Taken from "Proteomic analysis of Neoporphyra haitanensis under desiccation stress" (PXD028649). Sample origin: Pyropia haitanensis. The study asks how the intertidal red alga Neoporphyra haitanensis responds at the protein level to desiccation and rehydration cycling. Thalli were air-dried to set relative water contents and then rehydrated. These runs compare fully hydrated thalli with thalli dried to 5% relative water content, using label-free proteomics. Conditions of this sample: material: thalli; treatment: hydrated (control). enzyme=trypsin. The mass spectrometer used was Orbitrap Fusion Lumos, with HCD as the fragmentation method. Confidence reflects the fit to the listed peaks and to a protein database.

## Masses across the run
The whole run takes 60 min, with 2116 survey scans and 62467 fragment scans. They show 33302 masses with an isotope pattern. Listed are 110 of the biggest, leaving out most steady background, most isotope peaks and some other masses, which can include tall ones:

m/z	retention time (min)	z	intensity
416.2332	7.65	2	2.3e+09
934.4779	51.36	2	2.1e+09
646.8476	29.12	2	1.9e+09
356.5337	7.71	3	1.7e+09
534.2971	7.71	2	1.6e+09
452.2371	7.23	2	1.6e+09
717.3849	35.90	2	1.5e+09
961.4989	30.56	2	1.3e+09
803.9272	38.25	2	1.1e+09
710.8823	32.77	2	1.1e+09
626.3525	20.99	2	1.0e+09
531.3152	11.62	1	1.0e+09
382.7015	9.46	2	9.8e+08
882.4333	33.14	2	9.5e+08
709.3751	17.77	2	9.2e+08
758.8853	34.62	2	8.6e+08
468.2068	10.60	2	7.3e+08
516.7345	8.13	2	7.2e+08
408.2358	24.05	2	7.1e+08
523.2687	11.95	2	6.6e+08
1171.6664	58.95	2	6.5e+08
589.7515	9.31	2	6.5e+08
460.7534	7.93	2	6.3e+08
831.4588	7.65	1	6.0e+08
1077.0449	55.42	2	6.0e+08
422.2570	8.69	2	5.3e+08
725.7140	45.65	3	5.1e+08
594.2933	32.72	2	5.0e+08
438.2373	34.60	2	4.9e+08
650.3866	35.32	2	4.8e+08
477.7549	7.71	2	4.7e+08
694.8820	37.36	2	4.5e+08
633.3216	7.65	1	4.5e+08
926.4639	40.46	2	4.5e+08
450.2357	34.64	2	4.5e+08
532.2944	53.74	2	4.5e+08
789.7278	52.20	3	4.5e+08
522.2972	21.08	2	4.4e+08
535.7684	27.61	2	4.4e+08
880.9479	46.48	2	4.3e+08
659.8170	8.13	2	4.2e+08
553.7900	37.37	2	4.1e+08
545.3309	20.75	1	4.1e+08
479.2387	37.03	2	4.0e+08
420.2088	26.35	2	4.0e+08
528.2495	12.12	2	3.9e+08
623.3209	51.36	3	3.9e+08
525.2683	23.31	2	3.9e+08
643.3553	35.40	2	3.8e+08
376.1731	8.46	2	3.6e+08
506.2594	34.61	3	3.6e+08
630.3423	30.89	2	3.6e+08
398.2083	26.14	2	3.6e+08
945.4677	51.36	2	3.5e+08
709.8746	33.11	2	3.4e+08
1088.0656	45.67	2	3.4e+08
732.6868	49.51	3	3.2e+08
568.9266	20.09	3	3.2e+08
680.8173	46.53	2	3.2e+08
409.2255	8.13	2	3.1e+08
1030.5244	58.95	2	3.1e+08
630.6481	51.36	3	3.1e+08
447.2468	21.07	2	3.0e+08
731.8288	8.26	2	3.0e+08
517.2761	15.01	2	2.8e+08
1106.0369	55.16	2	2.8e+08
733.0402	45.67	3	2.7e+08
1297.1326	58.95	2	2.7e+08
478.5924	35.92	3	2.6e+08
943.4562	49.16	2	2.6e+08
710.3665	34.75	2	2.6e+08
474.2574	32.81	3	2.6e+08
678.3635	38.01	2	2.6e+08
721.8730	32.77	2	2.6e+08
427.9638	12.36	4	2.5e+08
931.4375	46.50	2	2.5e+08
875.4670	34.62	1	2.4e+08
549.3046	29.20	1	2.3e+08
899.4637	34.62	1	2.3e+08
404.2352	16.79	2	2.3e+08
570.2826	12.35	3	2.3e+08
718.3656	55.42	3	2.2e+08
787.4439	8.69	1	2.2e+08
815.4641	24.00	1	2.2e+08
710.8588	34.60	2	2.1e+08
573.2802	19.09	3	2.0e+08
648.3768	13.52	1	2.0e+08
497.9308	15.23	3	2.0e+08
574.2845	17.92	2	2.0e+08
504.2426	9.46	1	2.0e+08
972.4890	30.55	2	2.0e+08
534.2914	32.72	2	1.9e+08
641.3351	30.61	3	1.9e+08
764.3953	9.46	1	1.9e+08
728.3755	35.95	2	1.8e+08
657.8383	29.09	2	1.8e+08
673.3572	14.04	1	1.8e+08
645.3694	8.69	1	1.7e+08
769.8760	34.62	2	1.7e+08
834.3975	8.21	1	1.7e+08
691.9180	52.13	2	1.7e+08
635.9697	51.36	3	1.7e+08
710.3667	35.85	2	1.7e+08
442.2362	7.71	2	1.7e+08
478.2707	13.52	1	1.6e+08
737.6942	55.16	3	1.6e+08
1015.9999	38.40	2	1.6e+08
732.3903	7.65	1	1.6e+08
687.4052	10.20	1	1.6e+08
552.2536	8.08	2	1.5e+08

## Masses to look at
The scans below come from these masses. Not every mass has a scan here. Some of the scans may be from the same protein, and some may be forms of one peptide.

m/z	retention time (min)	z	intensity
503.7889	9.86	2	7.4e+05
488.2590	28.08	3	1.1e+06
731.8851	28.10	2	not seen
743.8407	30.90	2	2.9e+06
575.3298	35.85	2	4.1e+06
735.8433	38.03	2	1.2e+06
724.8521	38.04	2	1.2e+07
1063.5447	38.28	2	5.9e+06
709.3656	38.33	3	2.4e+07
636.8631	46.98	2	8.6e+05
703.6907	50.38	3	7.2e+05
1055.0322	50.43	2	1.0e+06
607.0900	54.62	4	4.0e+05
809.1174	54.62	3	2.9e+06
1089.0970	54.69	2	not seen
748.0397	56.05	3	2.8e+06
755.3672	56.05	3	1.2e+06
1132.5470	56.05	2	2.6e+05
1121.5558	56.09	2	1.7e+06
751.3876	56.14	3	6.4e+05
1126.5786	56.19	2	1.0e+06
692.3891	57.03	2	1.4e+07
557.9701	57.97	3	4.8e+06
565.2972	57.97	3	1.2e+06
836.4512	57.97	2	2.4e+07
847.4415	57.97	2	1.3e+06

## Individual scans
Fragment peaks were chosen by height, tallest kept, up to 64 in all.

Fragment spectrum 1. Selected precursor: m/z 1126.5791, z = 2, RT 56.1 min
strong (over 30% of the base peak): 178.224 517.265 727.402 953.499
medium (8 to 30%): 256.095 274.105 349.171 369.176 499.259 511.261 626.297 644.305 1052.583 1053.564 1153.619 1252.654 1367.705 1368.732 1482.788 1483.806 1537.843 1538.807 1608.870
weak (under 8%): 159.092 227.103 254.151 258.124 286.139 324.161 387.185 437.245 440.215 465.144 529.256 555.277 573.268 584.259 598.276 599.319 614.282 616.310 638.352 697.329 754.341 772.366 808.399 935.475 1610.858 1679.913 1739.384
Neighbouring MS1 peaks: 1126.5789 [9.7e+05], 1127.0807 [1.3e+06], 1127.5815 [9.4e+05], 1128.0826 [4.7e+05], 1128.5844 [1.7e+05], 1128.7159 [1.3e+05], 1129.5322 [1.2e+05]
Interpreted peaks: 349.171 [y3+ +SDK] | 517.265 [y5+ +PA] | 727.402 [y7+ +PL] | 953.499 [y9+ +PE] | 1052.583 [y10+ +V] | 1153.619 [y11+ +T] | 1367.705 [y13+ +DV] | 1537.843 [y15+ +GL] | 1608.870 [y16+ +A] | 1679.913 [y17+ +A] | 274.105 [b3+ +N[Deamidated]GT] | 387.185 [b4+ +I] | 573.268 [b5+ +W] | 644.305 [b6+ +A] | 772.366 [b8+ +AG] | 499.259 [y5-H2O+] | 935.475 [y9-H2O+] | 256.095 [b3-H2O+] | 369.176 [b4-H2O+] | 626.297 [b6-H2O+] | 697.329 [b7-H2O+] | 754.341 [b8-H2O+] | 616.310 [a6+] | 227.103 [int(PE)] | 258.124 [int(WA)] | 286.139 [int(GLD)] | 437.245 [int(PEPL)] | 159.092 [Imm-W]
Assignment: N[Deamidated]GTIWAAGLDVTVPEPLPASDK 0.98
From: Uncharacterized protein (I4F81_002570, A0ACC3BQU1, Pyropia yezoensis)

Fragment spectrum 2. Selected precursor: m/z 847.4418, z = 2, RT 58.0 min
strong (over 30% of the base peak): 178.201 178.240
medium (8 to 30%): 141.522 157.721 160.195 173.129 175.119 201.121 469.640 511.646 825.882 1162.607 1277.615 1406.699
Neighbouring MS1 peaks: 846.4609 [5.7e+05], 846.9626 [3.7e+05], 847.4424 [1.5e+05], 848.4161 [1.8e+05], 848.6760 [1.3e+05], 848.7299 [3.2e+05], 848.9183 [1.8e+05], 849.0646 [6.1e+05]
Interpreted peaks: 175.119 [y1+ +R] | 201.121 [b2+ +SL] | 1162.607 [b11+] | 1277.615 [b12+ +D] | 1406.699 [b13+ +E] | 173.129 [a2+]
Assignment: SLVSQIIVNADDELR + a sodium ion in place of a proton (+21.982 Da) (site open) 0.40; alternatively anything else 0.60
From: Allophycocyanin gamma subunit (apcD, M9PRP6, Pyropia haitanensis), if the peptide is right

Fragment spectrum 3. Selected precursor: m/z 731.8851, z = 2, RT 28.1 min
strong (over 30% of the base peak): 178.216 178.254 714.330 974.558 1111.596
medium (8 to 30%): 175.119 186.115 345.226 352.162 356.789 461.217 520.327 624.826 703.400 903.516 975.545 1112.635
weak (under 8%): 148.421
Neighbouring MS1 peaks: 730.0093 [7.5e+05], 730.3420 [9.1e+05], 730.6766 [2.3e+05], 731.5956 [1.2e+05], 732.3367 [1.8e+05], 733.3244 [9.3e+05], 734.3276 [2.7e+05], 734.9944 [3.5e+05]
Interpreted peaks: 175.119 [y1+ +R] | 345.226 [y3+ +LG] | 703.400 [y7+] | 903.516 [y9+ +TV] | 974.558 [y10+ +A] | 1111.596 [y11+ +H] | 624.826 [y12++ +H] | 352.162 [b3+ +DVH]
Assignment: DVHHATVGIMGLGR 0.99
From: Uncharacterized protein (I4F81_002570, A0ACC3BQU1, Pyropia yezoensis)

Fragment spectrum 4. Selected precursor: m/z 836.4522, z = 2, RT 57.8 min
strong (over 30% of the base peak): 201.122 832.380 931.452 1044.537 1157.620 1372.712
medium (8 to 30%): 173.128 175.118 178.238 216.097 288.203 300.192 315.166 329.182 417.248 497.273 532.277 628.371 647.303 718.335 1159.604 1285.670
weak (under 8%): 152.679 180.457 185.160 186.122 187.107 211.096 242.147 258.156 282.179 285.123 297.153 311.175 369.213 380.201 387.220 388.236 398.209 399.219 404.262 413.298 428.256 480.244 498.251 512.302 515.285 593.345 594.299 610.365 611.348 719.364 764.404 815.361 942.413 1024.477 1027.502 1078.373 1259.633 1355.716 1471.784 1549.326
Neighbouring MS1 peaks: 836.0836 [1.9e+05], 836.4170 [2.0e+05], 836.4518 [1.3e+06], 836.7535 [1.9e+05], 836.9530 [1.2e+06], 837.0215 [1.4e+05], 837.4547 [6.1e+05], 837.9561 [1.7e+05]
Interpreted peaks: 175.118 [y1+ +R] | 288.203 [y2+ +L] | 417.248 [y3+ +E] | 532.277 [y4+ +D] | 647.303 [y5+ +D] | 718.335 [y6+ +A] | 832.380 [y7+ +N] | 931.452 [y8+ +V] | 1044.537 [y9+ +I] | 1157.620 [y10+ +I] | 1285.670 [y11+ +Q] | 1372.712 [y12+ +S] | 1471.784 [y13+ +V] | 201.122 [b2+ +SL] | 300.192 [b3+ +V] | 387.220 [b4+ +S] | 515.285 [b5+ +Q] | 628.371 [b6+ +I] | 815.361 [y7-NH3+] | 1027.502 [y9-NH3+] | 282.179 [b3-H2O+] | 369.213 [b4-H2O+] | 497.273 [b5-H2O+] | 498.251 [b5-NH3+] | 610.365 [b6-H2O+] | 611.348 [b6-NH3+] | 173.128 [a2+] | 187.107 [int(VS)] | 216.097 [int(SQ)] | 311.175 [int(SQI-H2O)] | 315.166 [int(VSQ)] | 329.182 [int(SQI)]
Assignment: SLVSQIIVNADDELR 0.99
From: Allophycocyanin gamma subunit (apcD, M9PRP6, Pyropia haitanensis)

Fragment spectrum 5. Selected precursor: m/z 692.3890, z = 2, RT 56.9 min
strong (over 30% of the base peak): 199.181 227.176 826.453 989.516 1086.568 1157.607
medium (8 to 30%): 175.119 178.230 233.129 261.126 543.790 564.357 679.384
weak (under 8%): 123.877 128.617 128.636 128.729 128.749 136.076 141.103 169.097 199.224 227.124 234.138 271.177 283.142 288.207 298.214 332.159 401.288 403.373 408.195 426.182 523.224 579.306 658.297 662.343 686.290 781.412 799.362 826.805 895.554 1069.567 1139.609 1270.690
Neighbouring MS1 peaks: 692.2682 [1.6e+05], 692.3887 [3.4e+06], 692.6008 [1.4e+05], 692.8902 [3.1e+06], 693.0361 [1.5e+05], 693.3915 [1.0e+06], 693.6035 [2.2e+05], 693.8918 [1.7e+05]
Interpreted peaks: 175.119 [y1+ +R] | 288.207 [y2+ +I] | 401.288 [y3+ +I] | 564.357 [y4+ +Y] | 679.384 [y5+ +D] | 826.453 [y6+ +F] | 989.516 [y7+ +Y] | 1086.568 [y8+ +P] | 543.790 [y8++] | 1157.607 [y9+ +A] | 579.306 [y9++] | 1270.690 [y10+ +I] | 227.176 [b2+ +II] | 298.214 [b3+ +A] | 271.177 [y2-NH3+] | 662.343 [y5-NH3+] | 1139.609 [y9-H2O+] | 199.181 [a2+] | 141.103 [int(AP-CO)] | 169.097 [int(AP)] | 233.129 [int(PY-CO)] | 261.126 [int(PY)] | 408.195 [int(PYF)] | 523.224 [int(PYFD)] | 686.290 [int(PYFDY)] | 136.076 [Imm-Y]
Assignment: IIAPYFDYIIR 0.99
From: Allophycocyanin gamma subunit (apcD, M9PRP6, Pyropia haitanensis)

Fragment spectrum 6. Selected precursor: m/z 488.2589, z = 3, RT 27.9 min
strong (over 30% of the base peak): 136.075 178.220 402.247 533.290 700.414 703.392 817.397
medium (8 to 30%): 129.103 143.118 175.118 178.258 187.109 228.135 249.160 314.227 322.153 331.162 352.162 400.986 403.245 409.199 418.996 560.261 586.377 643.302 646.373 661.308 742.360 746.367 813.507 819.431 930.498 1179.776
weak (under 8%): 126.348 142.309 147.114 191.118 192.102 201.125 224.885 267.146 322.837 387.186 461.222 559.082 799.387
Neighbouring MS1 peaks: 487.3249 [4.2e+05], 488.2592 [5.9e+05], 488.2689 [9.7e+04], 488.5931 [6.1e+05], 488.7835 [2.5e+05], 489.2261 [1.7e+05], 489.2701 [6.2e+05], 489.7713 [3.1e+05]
Same neutral mass as scan 3, at another charge and at about the same time. Shared peaks include scan 3's b3+, y1+ and y7+.
Interpreted peaks: 175.118 [y1+ +R] | 402.247 [y4+ +GLG] | 533.290 [y5+ +M] | 267.146 [y5++] | 646.373 [y6+ +I] | 703.392 [y7+ +G] | 352.162 [b3+ +DVH] | 560.261 [b5+ +HA] | 661.308 [b6+ +T] | 331.162 [b6++] | 817.397 [b8+ +VG] | 409.199 [b8++] | 643.302 [b6-H2O+] | 322.153 [b6-H2O++] | 742.360 [b7-H2O+] | 799.387 [b8-H2O+] | 187.109 [a2+] | 201.125 [int(TV)] | 228.135 [int(GLG)]
Assignment: DVHHATVGIMGLGR 0.99
From: Uncharacterized protein (I4F81_002570, A0ACC3BQU1, Pyropia yezoensis)

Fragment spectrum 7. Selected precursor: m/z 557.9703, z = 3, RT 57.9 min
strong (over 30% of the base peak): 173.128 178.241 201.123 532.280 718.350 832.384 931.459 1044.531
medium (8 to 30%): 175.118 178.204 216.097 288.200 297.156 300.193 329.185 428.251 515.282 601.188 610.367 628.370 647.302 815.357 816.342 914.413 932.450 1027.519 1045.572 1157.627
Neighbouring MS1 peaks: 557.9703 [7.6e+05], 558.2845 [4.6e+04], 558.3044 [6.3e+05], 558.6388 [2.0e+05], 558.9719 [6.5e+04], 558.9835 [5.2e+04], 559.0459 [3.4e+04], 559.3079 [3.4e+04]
The same neutral mass as scan 4, at another charge and at about the same time. Recurring here: that scan's y2+, y4+, y5+, y6+, y7+, y8+, y9+ and y10+.
Interpreted peaks: 175.118 [y1+ +R] | 288.200 [y2+ +L] | 532.280 [y4+ +DE] | 647.302 [y5+ +D] | 718.350 [y6+ +A] | 832.384 [y7+ +N] | 931.459 [y8+ +V] | 1044.531 [y9+ +I] | 1157.627 [y10+ +I] | 201.123 [b2+ +SL] | 300.193 [b3+ +V] | 515.282 [b5+ +SQ] | 628.370 [b6+ +I] | 815.357 [y7-NH3+] | 914.413 [y8-NH3+] | 1027.519 [y9-NH3+] | 610.367 [b6-H2O+] | 173.128 [a2+] | 216.097 [int(SQ)] | 329.185 [int(SQI)] | 428.251 [int(LVSQ)]
Assignment: SLVSQIIVNADDELR 0.99
From: Allophycocyanin gamma subunit (apcD, M9PRP6, Pyropia haitanensis)

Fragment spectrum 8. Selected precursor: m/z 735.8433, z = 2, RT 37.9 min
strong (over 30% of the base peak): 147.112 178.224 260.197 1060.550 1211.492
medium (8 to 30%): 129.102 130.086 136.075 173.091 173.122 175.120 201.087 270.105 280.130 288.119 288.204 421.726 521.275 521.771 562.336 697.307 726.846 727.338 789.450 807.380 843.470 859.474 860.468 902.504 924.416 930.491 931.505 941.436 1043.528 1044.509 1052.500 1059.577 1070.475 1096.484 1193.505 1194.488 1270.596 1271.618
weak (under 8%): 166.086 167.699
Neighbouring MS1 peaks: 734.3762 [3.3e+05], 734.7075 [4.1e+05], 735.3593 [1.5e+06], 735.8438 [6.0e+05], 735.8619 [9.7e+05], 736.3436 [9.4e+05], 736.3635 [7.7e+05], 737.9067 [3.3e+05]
Interpreted peaks: 147.112 [y1+ +K] | 260.197 [y2+ +I] | 697.307 [y6+] | 941.436 [y8+ +ML] | 1070.475 [y9+ +E] | 1270.596 [y11+ +SL] | 201.087 [b2+ +EA] | 288.119 [b3+ +S] | 1211.492 [b11+] | 129.102 [y1-H2O+] | 130.086 [y1-NH3+] | 924.416 [y8-NH3+] | 270.105 [b3-H2O+] | 173.091 [a2+] | 727.338 [precursor-NH3++]
Assignment: EASLEMLGQDDIK plus a sodium ion in place of a proton (+21.982 Da), site not determined 0.90
From: Allophycocyanin gamma subunit (apcD, M9PRP6, Pyropia haitanensis)

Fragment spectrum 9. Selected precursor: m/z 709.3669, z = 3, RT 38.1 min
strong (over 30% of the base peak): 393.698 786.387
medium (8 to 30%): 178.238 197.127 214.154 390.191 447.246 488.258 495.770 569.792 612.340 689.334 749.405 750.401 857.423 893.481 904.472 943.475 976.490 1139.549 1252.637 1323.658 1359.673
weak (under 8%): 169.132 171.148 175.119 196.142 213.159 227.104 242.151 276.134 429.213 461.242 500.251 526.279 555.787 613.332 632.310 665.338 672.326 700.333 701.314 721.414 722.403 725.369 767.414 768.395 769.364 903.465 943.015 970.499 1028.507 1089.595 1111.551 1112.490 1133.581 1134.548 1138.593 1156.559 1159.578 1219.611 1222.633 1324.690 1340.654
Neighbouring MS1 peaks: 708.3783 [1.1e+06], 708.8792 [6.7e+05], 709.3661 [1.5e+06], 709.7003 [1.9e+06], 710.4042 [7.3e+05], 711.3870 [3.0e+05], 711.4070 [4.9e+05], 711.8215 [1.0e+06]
Interpreted peaks: 175.119 [y1+ +R] | 461.242 [y5+] | 632.310 [y7+ +GN] | 689.334 [y8+ +G] | 786.387 [y9+ +P] | 393.698 [y9++] | 857.423 [y10+ +A] | 429.213 [y10++] | 970.499 [y11+ +I] | 1133.581 [y12+ +Y] | 1359.673 [y14+ +PE] | 242.151 [b2+ +QI] | 767.414 [b6+] | 1156.559 [b9+ +PEY] | 904.472 [b17++] | 976.490 [b19++ +GS] | 769.364 [y9-NH3+] | 500.251 [b4-NH3+] | 612.340 [b5-H2O+] | 613.332 [b5-NH3+] | 749.405 [b6-H2O+] | 750.401 [b6-NH3+] | 488.258 [b8-H2O++] | 1139.549 [b9-NH3+] | 569.792 [b9-H2O++] | 1252.637 [b10-NH3+] | 1323.658 [b11-NH3+] | 214.154 [a2+] | 227.104 [int(PE)] | 276.134 [int(FQ)] | 526.279 [int(FQLH)]
Assignment: QIFQLHPEYIAPGGNAAGSR 0.99
From: Allophycocyanin gamma subunit (apcD, M9PRP6, Pyropia haitanensis)

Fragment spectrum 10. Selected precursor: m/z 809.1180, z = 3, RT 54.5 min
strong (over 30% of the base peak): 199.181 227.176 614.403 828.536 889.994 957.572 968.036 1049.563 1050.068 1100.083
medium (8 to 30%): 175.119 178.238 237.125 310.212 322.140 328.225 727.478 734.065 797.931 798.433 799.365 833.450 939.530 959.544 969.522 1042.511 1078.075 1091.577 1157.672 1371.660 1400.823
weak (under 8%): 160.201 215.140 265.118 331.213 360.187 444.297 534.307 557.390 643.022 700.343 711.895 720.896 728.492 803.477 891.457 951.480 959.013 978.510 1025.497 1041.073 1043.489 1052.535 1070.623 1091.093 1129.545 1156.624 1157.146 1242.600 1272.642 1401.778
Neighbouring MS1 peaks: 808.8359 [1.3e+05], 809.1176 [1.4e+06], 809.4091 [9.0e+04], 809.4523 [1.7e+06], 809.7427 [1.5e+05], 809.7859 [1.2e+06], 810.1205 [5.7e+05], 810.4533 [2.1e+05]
Interpreted peaks: 175.119 [y1+ +R] | 331.213 [y3+ +GV] | 444.297 [y4+ +I] | 557.390 [y5+ +I] | 614.403 [y6+ +G] | 727.478 [y7+ +I] | 828.536 [y8+ +T] | 957.572 [y9+ +E] | 1157.672 [y11+ +SI] | 1400.823 [y13+ +KD] | 797.931 [y15++ +GD[Cation:Na]] | 833.450 [y16++ +A] | 889.994 [y17++ +L] | 939.530 [y18++ +V] | 968.036 [y19++ +G] | 1049.563 [y20++ +Y] | 1100.083 [y21++ +T] | 1156.624 [y22++ +I] | 227.176 [b2+ +LI] | 328.225 [b3+ +T] | 959.013 [y19-H2O++] | 1041.073 [y20-NH3++] | 1091.093 [y21-H2O++] | 1091.577 [y21-NH3++] | 310.212 [b3-H2O+] | 199.181 [a2+] | 215.140 [int(IT)] | 237.125 [int(TY-CO)] | 265.118 [int(TY)] | 322.140 [int(TYG)] | 798.433 [y15++ isotope] | 1050.068 [y20++ isotope]
Assignment: LITYGVLAGDKDSIETIGIIGVR, carrying a sodium ion in place of a proton (+21.982 Da) at an undetermined site 0.90
From: Allophycocyanin gamma subunit (apcD, M9PRP6, Pyropia haitanensis)

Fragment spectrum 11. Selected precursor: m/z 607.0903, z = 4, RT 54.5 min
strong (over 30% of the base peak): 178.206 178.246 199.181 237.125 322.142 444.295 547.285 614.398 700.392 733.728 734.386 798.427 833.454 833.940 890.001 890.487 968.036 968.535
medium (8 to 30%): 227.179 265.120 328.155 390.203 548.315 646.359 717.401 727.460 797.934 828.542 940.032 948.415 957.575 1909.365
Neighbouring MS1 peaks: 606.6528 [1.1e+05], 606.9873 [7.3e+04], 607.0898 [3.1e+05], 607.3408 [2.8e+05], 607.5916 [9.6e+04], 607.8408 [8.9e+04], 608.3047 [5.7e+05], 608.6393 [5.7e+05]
Interpreted peaks: 444.295 [y4+] | 614.398 [y6+ +GI] | 828.542 [y8+ +TI] | 957.575 [y9+ +E] | 797.934 [y15++] | 833.454 [y16++ +A] | 890.001 [y17++ +L] | 968.036 [y19++ +GV] | 733.728 [y21+++ +TY] | 227.179 [b2+ +LI] | 548.315 [b5+ +TYG] | 199.181 [a2+] | 237.125 [int(TY-CO)] | 265.120 [int(TY)] | 322.142 [int(TYG)] | 968.535 [y19++ isotope]
Assignment: LITYGVLAGDKDSIETIGIIGVR plus a sodium ion in place of a proton (+21.982 Da), site not determined 0.40; alternatively anything else 0.60
From: Allophycocyanin gamma subunit (apcD, M9PRP6, Pyropia haitanensis), if the peptide is right

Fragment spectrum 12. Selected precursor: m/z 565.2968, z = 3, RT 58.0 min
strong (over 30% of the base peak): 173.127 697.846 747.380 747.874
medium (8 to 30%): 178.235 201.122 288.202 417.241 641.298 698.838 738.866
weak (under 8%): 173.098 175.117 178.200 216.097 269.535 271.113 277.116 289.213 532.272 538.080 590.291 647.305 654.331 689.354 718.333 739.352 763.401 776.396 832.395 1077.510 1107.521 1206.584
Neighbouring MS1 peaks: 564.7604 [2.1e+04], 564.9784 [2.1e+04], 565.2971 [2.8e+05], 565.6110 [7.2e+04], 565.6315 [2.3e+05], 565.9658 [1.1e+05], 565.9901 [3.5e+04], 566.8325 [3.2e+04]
Interpreted peaks: none made
Assignment: unidentified

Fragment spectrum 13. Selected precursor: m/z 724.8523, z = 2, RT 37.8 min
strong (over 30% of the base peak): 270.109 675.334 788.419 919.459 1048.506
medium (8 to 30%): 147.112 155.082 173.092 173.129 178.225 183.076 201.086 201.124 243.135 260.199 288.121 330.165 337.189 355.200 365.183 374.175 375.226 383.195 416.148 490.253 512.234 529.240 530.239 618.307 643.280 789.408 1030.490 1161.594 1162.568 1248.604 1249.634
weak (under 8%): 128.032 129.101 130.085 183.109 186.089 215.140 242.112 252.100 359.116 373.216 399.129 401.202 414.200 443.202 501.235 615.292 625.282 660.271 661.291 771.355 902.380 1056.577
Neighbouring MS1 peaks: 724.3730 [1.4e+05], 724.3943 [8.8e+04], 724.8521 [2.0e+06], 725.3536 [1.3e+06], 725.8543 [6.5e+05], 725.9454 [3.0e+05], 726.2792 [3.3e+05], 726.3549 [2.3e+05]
Relative to scan 8, this peptide measures about 21.98 Da lighter. Shared peaks include that scan's b2+, b3+, y1+ and y2+. Moved by the same mass: that scan's y6+ to 675.334, y8+ to 919.459, y9+ to 1048.506, y11+ to 1248.604.
Interpreted peaks: 147.112 [y1+ +K] | 260.199 [y2+ +I] | 375.226 [y3+ +D] | 490.253 [y4+ +D] | 618.307 [y5+ +Q] | 675.334 [y6+ +G] | 788.419 [y7+ +L] | 919.459 [y8+ +M] | 1048.506 [y9+ +E] | 1161.594 [y10+ +L] | 1248.604 [y11+ +S] | 201.086 [b2+ +EA] | 288.121 [b3+ +S] | 401.202 [b4+ +L] | 530.239 [b5+ +E] | 661.291 [b6+ +M] | 130.085 [y1-NH3+] | 1030.490 [y9-H2O+] | 183.076 [b2-H2O+] | 270.109 [b3-H2O+] | 383.195 [b4-H2O+] | 512.234 [b5-H2O+] | 643.280 [b6-H2O+] | 173.092 [a2+] | 173.129 [int(SL-CO)] | 186.089 [int(GQ)] | 201.124 [int(SL)] | 215.140 [int(LE-CO)] | 243.135 [int(LE)] | 330.165 [int(SLE)] | 374.175 [int(LEM)] | 414.200 [int(LGQD)]
Assignment: EASLEMLGQDDIK 0.99
From: Allophycocyanin gamma subunit (apcD, M9PRP6, Pyropia haitanensis)

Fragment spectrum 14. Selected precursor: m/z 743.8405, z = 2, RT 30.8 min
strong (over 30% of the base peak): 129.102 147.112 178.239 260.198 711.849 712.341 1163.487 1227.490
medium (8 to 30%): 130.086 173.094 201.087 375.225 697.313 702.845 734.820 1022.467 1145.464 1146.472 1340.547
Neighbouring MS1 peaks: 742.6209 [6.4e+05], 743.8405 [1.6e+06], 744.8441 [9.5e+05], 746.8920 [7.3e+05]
Interpreted peaks: 147.112 [y1+ +K] | 260.198 [y2+ +I] | 375.225 [y3+ +D] | 697.313 [y6+ +GQD[Cation:Na]] | 201.087 [b2+ +EA] | 1227.490 [b11+] | 1340.547 [b12+ +I] | 129.102 [y1-H2O+] | 130.086 [y1-NH3+] | 1163.487 [b11-CH4SO+] | 173.094 [a2+] | 734.820 [precursor-H2O++]
Assignment: EASLEM[Oxidation]LGQDDIK with a sodium ion in place of a proton (+21.982 Da); the site is not settled 0.40; alternatively anything else 0.60
From: Allophycocyanin gamma subunit (apcD, M9PRP6, Pyropia haitanensis), if the peptide is right

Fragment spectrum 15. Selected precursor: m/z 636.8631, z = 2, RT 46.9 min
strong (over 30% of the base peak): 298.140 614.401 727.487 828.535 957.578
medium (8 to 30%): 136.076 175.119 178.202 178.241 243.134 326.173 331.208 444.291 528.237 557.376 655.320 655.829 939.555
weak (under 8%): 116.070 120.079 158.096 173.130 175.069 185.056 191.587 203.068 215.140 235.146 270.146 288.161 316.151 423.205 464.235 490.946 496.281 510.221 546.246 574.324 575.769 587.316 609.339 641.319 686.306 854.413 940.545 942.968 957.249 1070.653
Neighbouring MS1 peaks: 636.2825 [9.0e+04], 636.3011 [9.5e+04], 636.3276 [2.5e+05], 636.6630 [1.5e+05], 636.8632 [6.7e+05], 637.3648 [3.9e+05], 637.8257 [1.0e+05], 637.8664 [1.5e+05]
Relative to scan 10, this peptide measures about 1152.62 Da lighter. Recurring here: that scan's y1+, y3+, y4+, y5+, y6+, y7+, y8+ and y9+.
Interpreted peaks: 175.119 [y1+ +R] | 331.208 [y3+ +GV] | 444.291 [y4+ +I] | 557.376 [y5+ +I] | 614.401 [y6+ +G] | 727.487 [y7+ +I] | 828.535 [y8+ +T] | 957.578 [y9+ +E] | 1070.653 [y10+ +I] | 203.068 [b2+ +DS] | 316.151 [b3+ +I] | 546.246 [b5+ +ET] | 939.555 [y9-H2O+] | 940.545 [y9-NH3+] | 185.056 [b2-H2O+] | 298.140 [b3-H2O+] | 528.237 [b5-H2O+] | 641.319 [b6-H2O+] | 175.069 [a2+] | 215.140 [int(TI)] | 243.134 [int(IE)]
Assignment: DSIETIGIIGVR 0.99
From: Allophycocyanin gamma subunit (apcD, M9PRP6, Pyropia haitanensis)

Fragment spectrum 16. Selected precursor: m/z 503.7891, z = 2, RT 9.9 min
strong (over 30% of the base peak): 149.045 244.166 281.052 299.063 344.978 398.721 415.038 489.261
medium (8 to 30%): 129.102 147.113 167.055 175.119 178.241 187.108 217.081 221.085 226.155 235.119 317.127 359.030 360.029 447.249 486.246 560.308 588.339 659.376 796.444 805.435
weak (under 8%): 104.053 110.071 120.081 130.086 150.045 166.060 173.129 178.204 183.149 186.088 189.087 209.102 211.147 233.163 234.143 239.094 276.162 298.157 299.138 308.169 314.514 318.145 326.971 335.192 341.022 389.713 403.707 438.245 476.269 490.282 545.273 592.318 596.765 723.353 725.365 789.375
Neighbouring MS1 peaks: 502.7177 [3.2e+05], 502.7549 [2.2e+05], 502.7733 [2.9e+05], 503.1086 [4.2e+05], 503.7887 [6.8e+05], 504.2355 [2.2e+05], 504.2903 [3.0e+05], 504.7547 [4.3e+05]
Interpreted peaks: 147.113 [y1+ +K] | 234.143 [y2+ +S] | 335.192 [y3+ +T] | 489.261 [y5+ +PG] | 588.339 [y6+ +V] | 659.376 [y7+ +A] | 796.444 [y8+ +H] | 398.721 [y8++] | 447.249 [y9++ +P] | 211.147 [b2+ +LP] | 129.102 [y1-H2O+] | 130.086 [y1-NH3+] | 389.713 [y8-H2O++] | 438.245 [y9-H2O++] | 183.149 [a2+] | 110.071 [Imm-H]
Assignment: LPHAVPGTSK 0.98
From: Uncharacterized protein (I4F81_002570, A0ACC3BQU1, Pyropia yezoensis)

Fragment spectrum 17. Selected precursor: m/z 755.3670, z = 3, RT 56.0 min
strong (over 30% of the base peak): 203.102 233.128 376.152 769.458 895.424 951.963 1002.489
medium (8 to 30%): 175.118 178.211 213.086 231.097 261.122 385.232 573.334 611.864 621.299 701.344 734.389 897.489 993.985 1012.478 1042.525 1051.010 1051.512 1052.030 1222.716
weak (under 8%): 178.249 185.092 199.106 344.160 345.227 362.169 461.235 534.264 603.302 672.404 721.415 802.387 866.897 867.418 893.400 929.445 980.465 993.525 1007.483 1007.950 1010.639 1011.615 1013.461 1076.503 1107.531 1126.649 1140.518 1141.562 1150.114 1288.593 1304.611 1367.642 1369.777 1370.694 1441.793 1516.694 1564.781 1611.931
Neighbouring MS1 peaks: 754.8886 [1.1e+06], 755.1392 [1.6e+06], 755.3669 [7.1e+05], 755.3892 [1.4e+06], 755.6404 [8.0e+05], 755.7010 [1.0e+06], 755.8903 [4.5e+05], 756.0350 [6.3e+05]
Interpreted peaks: 175.118 [y1+ +R] | 534.264 [y5+] | 621.299 [y6+ +S] | 734.389 [y7+ +L] | 1012.478 [y9+ +DY] | 1140.518 [y10+ +Q] | 866.897 [y15++] | 895.424 [y16++ +G] | 951.963 [y17++ +I] | 1002.489 [y18++ +T] | 1051.010 [y19++ +P] | 261.122 [b2+ +YP] | 362.169 [b3+ +T] | 1367.642 [b12+] | 1564.781 [y14-NH3+] | 993.985 [y18-NH3++] | 344.160 [b3-H2O+] | 1107.531 [b10-NH3+] | 233.128 [a2+] | 1051.512 [y19++ isotope]
Assignment: YPTIGELQSIQDYLSTGSNR plus a sodium ion in place of a proton (+21.982 Da), site not determined 0.90
From: Allophycocyanin gamma subunit (apcD, M9PRP6, Pyropia haitanensis)

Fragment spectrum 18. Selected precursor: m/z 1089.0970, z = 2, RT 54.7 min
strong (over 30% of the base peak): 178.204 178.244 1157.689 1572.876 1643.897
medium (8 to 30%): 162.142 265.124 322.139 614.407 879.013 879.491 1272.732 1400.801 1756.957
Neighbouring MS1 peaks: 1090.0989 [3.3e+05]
Against scan 10, this peptide measures about 248.15 Da lighter. The peaks in common include scan 10's y6+, y11+ and y13+.
Interpreted peaks: 614.407 [y6+] | 1157.689 [y11+] | 1272.732 [y12+ +D] | 1400.801 [y13+ +K] | 1572.876 [y15+ +GD] | 1643.897 [y16+ +A] | 1756.957 [y17+ +L] | 322.139 [b3+ +TYG]
Assignment: TYGVLAGDKDSIETIGIIGVR 0.90
From: Allophycocyanin gamma subunit (apcD, M9PRP6, Pyropia haitanensis)

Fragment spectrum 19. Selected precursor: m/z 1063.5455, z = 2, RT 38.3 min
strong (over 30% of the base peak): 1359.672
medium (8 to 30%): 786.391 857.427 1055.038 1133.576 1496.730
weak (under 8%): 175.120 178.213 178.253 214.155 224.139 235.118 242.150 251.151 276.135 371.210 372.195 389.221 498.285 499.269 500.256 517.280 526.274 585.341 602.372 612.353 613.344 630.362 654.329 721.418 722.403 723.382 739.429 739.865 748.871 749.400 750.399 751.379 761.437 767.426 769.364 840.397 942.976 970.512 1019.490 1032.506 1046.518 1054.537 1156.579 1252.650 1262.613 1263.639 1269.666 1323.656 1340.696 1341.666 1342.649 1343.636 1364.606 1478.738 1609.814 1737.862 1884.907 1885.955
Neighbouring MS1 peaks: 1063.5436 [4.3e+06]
Same neutral mass as scan 9, in a different charge state and at about the same time. The peaks in common include that scan's b6+, b9+, y1+, y9+, y10+, y11+, y12+ and y14+.
Interpreted peaks: 175.120 [y1+ +R] | 786.391 [y9+] | 857.427 [y10+ +A] | 970.512 [y11+ +I] | 1133.576 [y12+ +Y] | 1262.613 [y13+ +E] | 1359.672 [y14+ +P] | 1496.730 [y15+ +H] | 748.871 [y15++] | 1609.814 [y16+ +L] | 1737.862 [y17+ +Q] | 942.976 [y18++ +F] | 242.150 [b2+ +QI] | 389.221 [b3+ +F] | 517.280 [b4+ +Q] | 630.362 [b5+ +L] | 767.426 [b6+ +H] | 1156.579 [b9+ +PEY] | 1269.666 [b10+ +I] | 1340.696 [b11+ +A] | 769.364 [y9-NH3+] | 840.397 [y10-NH3+] | 1341.666 [y14-H2O+] | 1342.649 [y14-NH3+] | 1478.738 [y15-H2O+] | 739.865 [y15-H2O++] | 224.139 [b2-H2O+] | 371.210 [b3-H2O+] | 372.195 [b3-NH3+] | 499.269 [b4-H2O+] | 500.256 [b4-NH3+] | 612.353 [b5-H2O+] | 613.344 [b5-NH3+] | 750.399 [b6-NH3+] | 1252.650 [b10-NH3+] | 214.155 [a2+] | 602.372 [a5+] | 739.429 [a6+] | 1054.537 [precursor-H2O++] | 1055.038 [precursor-NH3++] | 235.118 [int(HP)] | 251.151 [int(LH)] | 276.135 [int(FQ)]
Assignment: QIFQLHPEYIAPGGNAAGSR 0.99
From: Allophycocyanin gamma subunit (apcD, M9PRP6, Pyropia haitanensis)

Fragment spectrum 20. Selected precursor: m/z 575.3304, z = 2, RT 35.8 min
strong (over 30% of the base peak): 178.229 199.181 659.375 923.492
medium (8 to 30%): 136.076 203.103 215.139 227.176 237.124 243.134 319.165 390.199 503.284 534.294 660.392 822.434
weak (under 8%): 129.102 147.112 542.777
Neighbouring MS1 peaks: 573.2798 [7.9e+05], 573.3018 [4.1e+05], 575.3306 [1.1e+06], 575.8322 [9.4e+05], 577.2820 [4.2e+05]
Interpreted peaks: 147.112 [y1+ +K] | 319.165 [y3+ +GD] | 390.199 [y4+ +A] | 503.284 [y5+ +L] | 659.375 [y7+ +GV] | 822.434 [y8+ +Y] | 923.492 [y9+ +T] | 227.176 [b2+ +LI] | 129.102 [y1-H2O+] | 199.181 [a2+] | 215.139 [int(IT)] | 136.076 [Imm-Y]
Assignment: LITYGVLAGDK 0.99
From: Allophycocyanin gamma subunit (apcD, M9PRP6, Pyropia haitanensis)

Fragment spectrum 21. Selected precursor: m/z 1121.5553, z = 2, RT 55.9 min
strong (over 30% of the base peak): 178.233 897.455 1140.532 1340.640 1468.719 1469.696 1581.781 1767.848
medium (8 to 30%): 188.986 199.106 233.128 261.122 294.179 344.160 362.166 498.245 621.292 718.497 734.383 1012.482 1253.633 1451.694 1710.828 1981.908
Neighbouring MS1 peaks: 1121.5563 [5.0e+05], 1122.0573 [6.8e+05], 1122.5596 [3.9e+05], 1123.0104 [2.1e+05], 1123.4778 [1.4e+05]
Relative to scan 17, this peptide measures about 21.98 Da lighter. Shared peaks include that scan's b2+, b3+, y6+, y7+, y9+ and y10+.
Interpreted peaks: 621.292 [y6+] | 734.383 [y7+ +L] | 897.455 [y8+ +Y] | 1012.482 [y9+ +D] | 1140.532 [y10+ +Q] | 1253.633 [y11+ +I] | 1340.640 [y12+ +S] | 1468.719 [y13+ +Q] | 1581.781 [y14+ +L] | 1710.828 [y15+ +E] | 1767.848 [y16+ +G] | 261.122 [b2+ +YP] | 362.166 [b3+ +T] | 1451.694 [y13-NH3+] | 344.160 [b3-H2O+] | 233.128 [a2+] | 199.106 [int(PT)]
Assignment: YPTIGELQSIQDYLSTGSNR 0.99
From: Allophycocyanin gamma subunit (apcD, M9PRP6, Pyropia haitanensis)

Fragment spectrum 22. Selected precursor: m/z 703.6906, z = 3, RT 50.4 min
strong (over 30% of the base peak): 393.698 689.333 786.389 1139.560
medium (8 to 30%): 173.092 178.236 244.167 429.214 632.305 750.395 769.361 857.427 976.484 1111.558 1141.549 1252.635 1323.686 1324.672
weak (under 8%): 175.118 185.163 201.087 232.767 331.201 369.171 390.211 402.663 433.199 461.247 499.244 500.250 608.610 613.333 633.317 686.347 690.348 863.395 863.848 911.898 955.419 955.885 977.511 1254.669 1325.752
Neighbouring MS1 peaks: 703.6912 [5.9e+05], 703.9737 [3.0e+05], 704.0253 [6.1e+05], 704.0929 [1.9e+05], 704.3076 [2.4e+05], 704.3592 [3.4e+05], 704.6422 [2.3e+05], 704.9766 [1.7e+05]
Against scan 19, this peptide measures about 17.03 Da lighter. The peaks in common include that scan's y1+, y9+ and y10+. Moved by the same mass: that scan's b4+ to 500.250, b5+ to 613.333, b6+ to 750.395, b9+ to 1139.560, b10+ to 1252.635.
Interpreted peaks: 175.118 [y1+ +R] | 390.211 [y4+ +AGS] | 461.247 [y5+ +A] | 632.305 [y7+ +GN] | 689.333 [y8+ +G] | 786.389 [y9+ +P] | 393.698 [y9++] | 857.427 [y10+ +A] | 429.214 [y10++] | 500.250 [b4+] | 613.333 [b5+ +L] | 750.395 [b6+ +H] | 976.484 [b8+ +PE] | 1139.560 [b9+ +Y] | 1252.635 [b10+ +I] | 1323.686 [b11+ +A] | 769.361 [y9-NH3+] | 1111.558 [a9+]
Assignment: [Gln->pyro-Glu]-QIFQLHPEYIAPGGNAAGSR 0.99
From: Allophycocyanin gamma subunit (apcD, M9PRP6, Pyropia haitanensis)

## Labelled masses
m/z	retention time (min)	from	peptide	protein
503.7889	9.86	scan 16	LPHAVPGTSK	Uncharacterized protein (A0ACC3BQU1)
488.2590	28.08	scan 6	DVHHATVGIMGLGR	Uncharacterized protein (A0ACC3BQU1)
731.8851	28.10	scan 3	DVHHATVGIMGLGR	Uncharacterized protein (A0ACC3BQU1)
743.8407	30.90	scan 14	EASLEM[Oxidation]LGQDDIK + a sodium ion in place of a proton (+21.982 Da) (site open) (only a guess)	apcD, if the peptide is right
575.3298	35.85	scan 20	LITYGVLAGDK	apcD
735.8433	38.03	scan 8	EASLEMLGQDDIK plus a sodium ion in place of a proton (+21.982 Da), site not determined	apcD
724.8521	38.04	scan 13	EASLEMLGQDDIK	apcD
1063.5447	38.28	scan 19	QIFQLHPEYIAPGGNAAGSR	apcD
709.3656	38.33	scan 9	QIFQLHPEYIAPGGNAAGSR	apcD
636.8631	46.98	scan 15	DSIETIGIIGVR	apcD
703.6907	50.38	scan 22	[Gln->pyro-Glu]-QIFQLHPEYIAPGGNAAGSR	apcD
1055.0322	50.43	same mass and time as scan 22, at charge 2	[Gln->pyro-Glu]-QIFQLHPEYIAPGGNAAGSR	apcD
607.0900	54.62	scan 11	LITYGVLAGDKDSIETIGIIGVR + a sodium ion in place of a proton (+21.982 Da) (site open) (only a guess)	apcD, if the peptide is right
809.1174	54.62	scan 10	LITYGVLAGDKDSIETIGIIGVR plus a sodium ion in place of a proton (+21.982 Da), site not determined	apcD
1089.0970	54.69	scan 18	TYGVLAGDKDSIETIGIIGVR	apcD
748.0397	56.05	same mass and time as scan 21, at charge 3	YPTIGELQSIQDYLSTGSNR	apcD
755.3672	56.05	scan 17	YPTIGELQSIQDYLSTGSNR with a sodium ion in place of a proton (+21.982 Da); the site is not settled	apcD
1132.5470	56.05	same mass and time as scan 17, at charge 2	YPTIGELQSIQDYLSTGSNR with a sodium ion in place of a proton (+21.982 Da); the site is not settled	apcD
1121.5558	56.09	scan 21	YPTIGELQSIQDYLSTGSNR	apcD
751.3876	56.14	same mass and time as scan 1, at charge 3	N[Deamidated]GTIWAAGLDVTVPEPLPASDK	Uncharacterized protein (A0ACC3BQU1)
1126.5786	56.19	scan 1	N[Deamidated]GTIWAAGLDVTVPEPLPASDK	Uncharacterized protein (A0ACC3BQU1)
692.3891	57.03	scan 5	IIAPYFDYIIR	apcD
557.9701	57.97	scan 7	SLVSQIIVNADDELR	apcD
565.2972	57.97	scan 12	unknown	-
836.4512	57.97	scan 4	SLVSQIIVNADDELR	apcD
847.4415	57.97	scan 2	SLVSQIIVNADDELR with a sodium ion in place of a proton (+21.982 Da) (unlocalised) (only a guess)	apcD, if the peptide is right

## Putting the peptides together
- Scans 1, 3, 6 and 16: 3 peptides of Uncharacterized protein (I4F81_002570, A0ACC3BQU1, Pyropia yezoensis). These scans cover residues 158-171, 267-288 and 329-338 of its 338 residues.
- Scans 4, 5, 7, 8, 9, 10, 13, 15, 17, 18, 19, 20, 21 and 22: 9 peptides of Allophycocyanin gamma subunit (apcD, M9PRP6, Pyropia haitanensis). These scans cover residues 2-36, 57-76, 91-113 and 135-158 of its 161 residues. Scans 2, 11 and 14 may belong here too.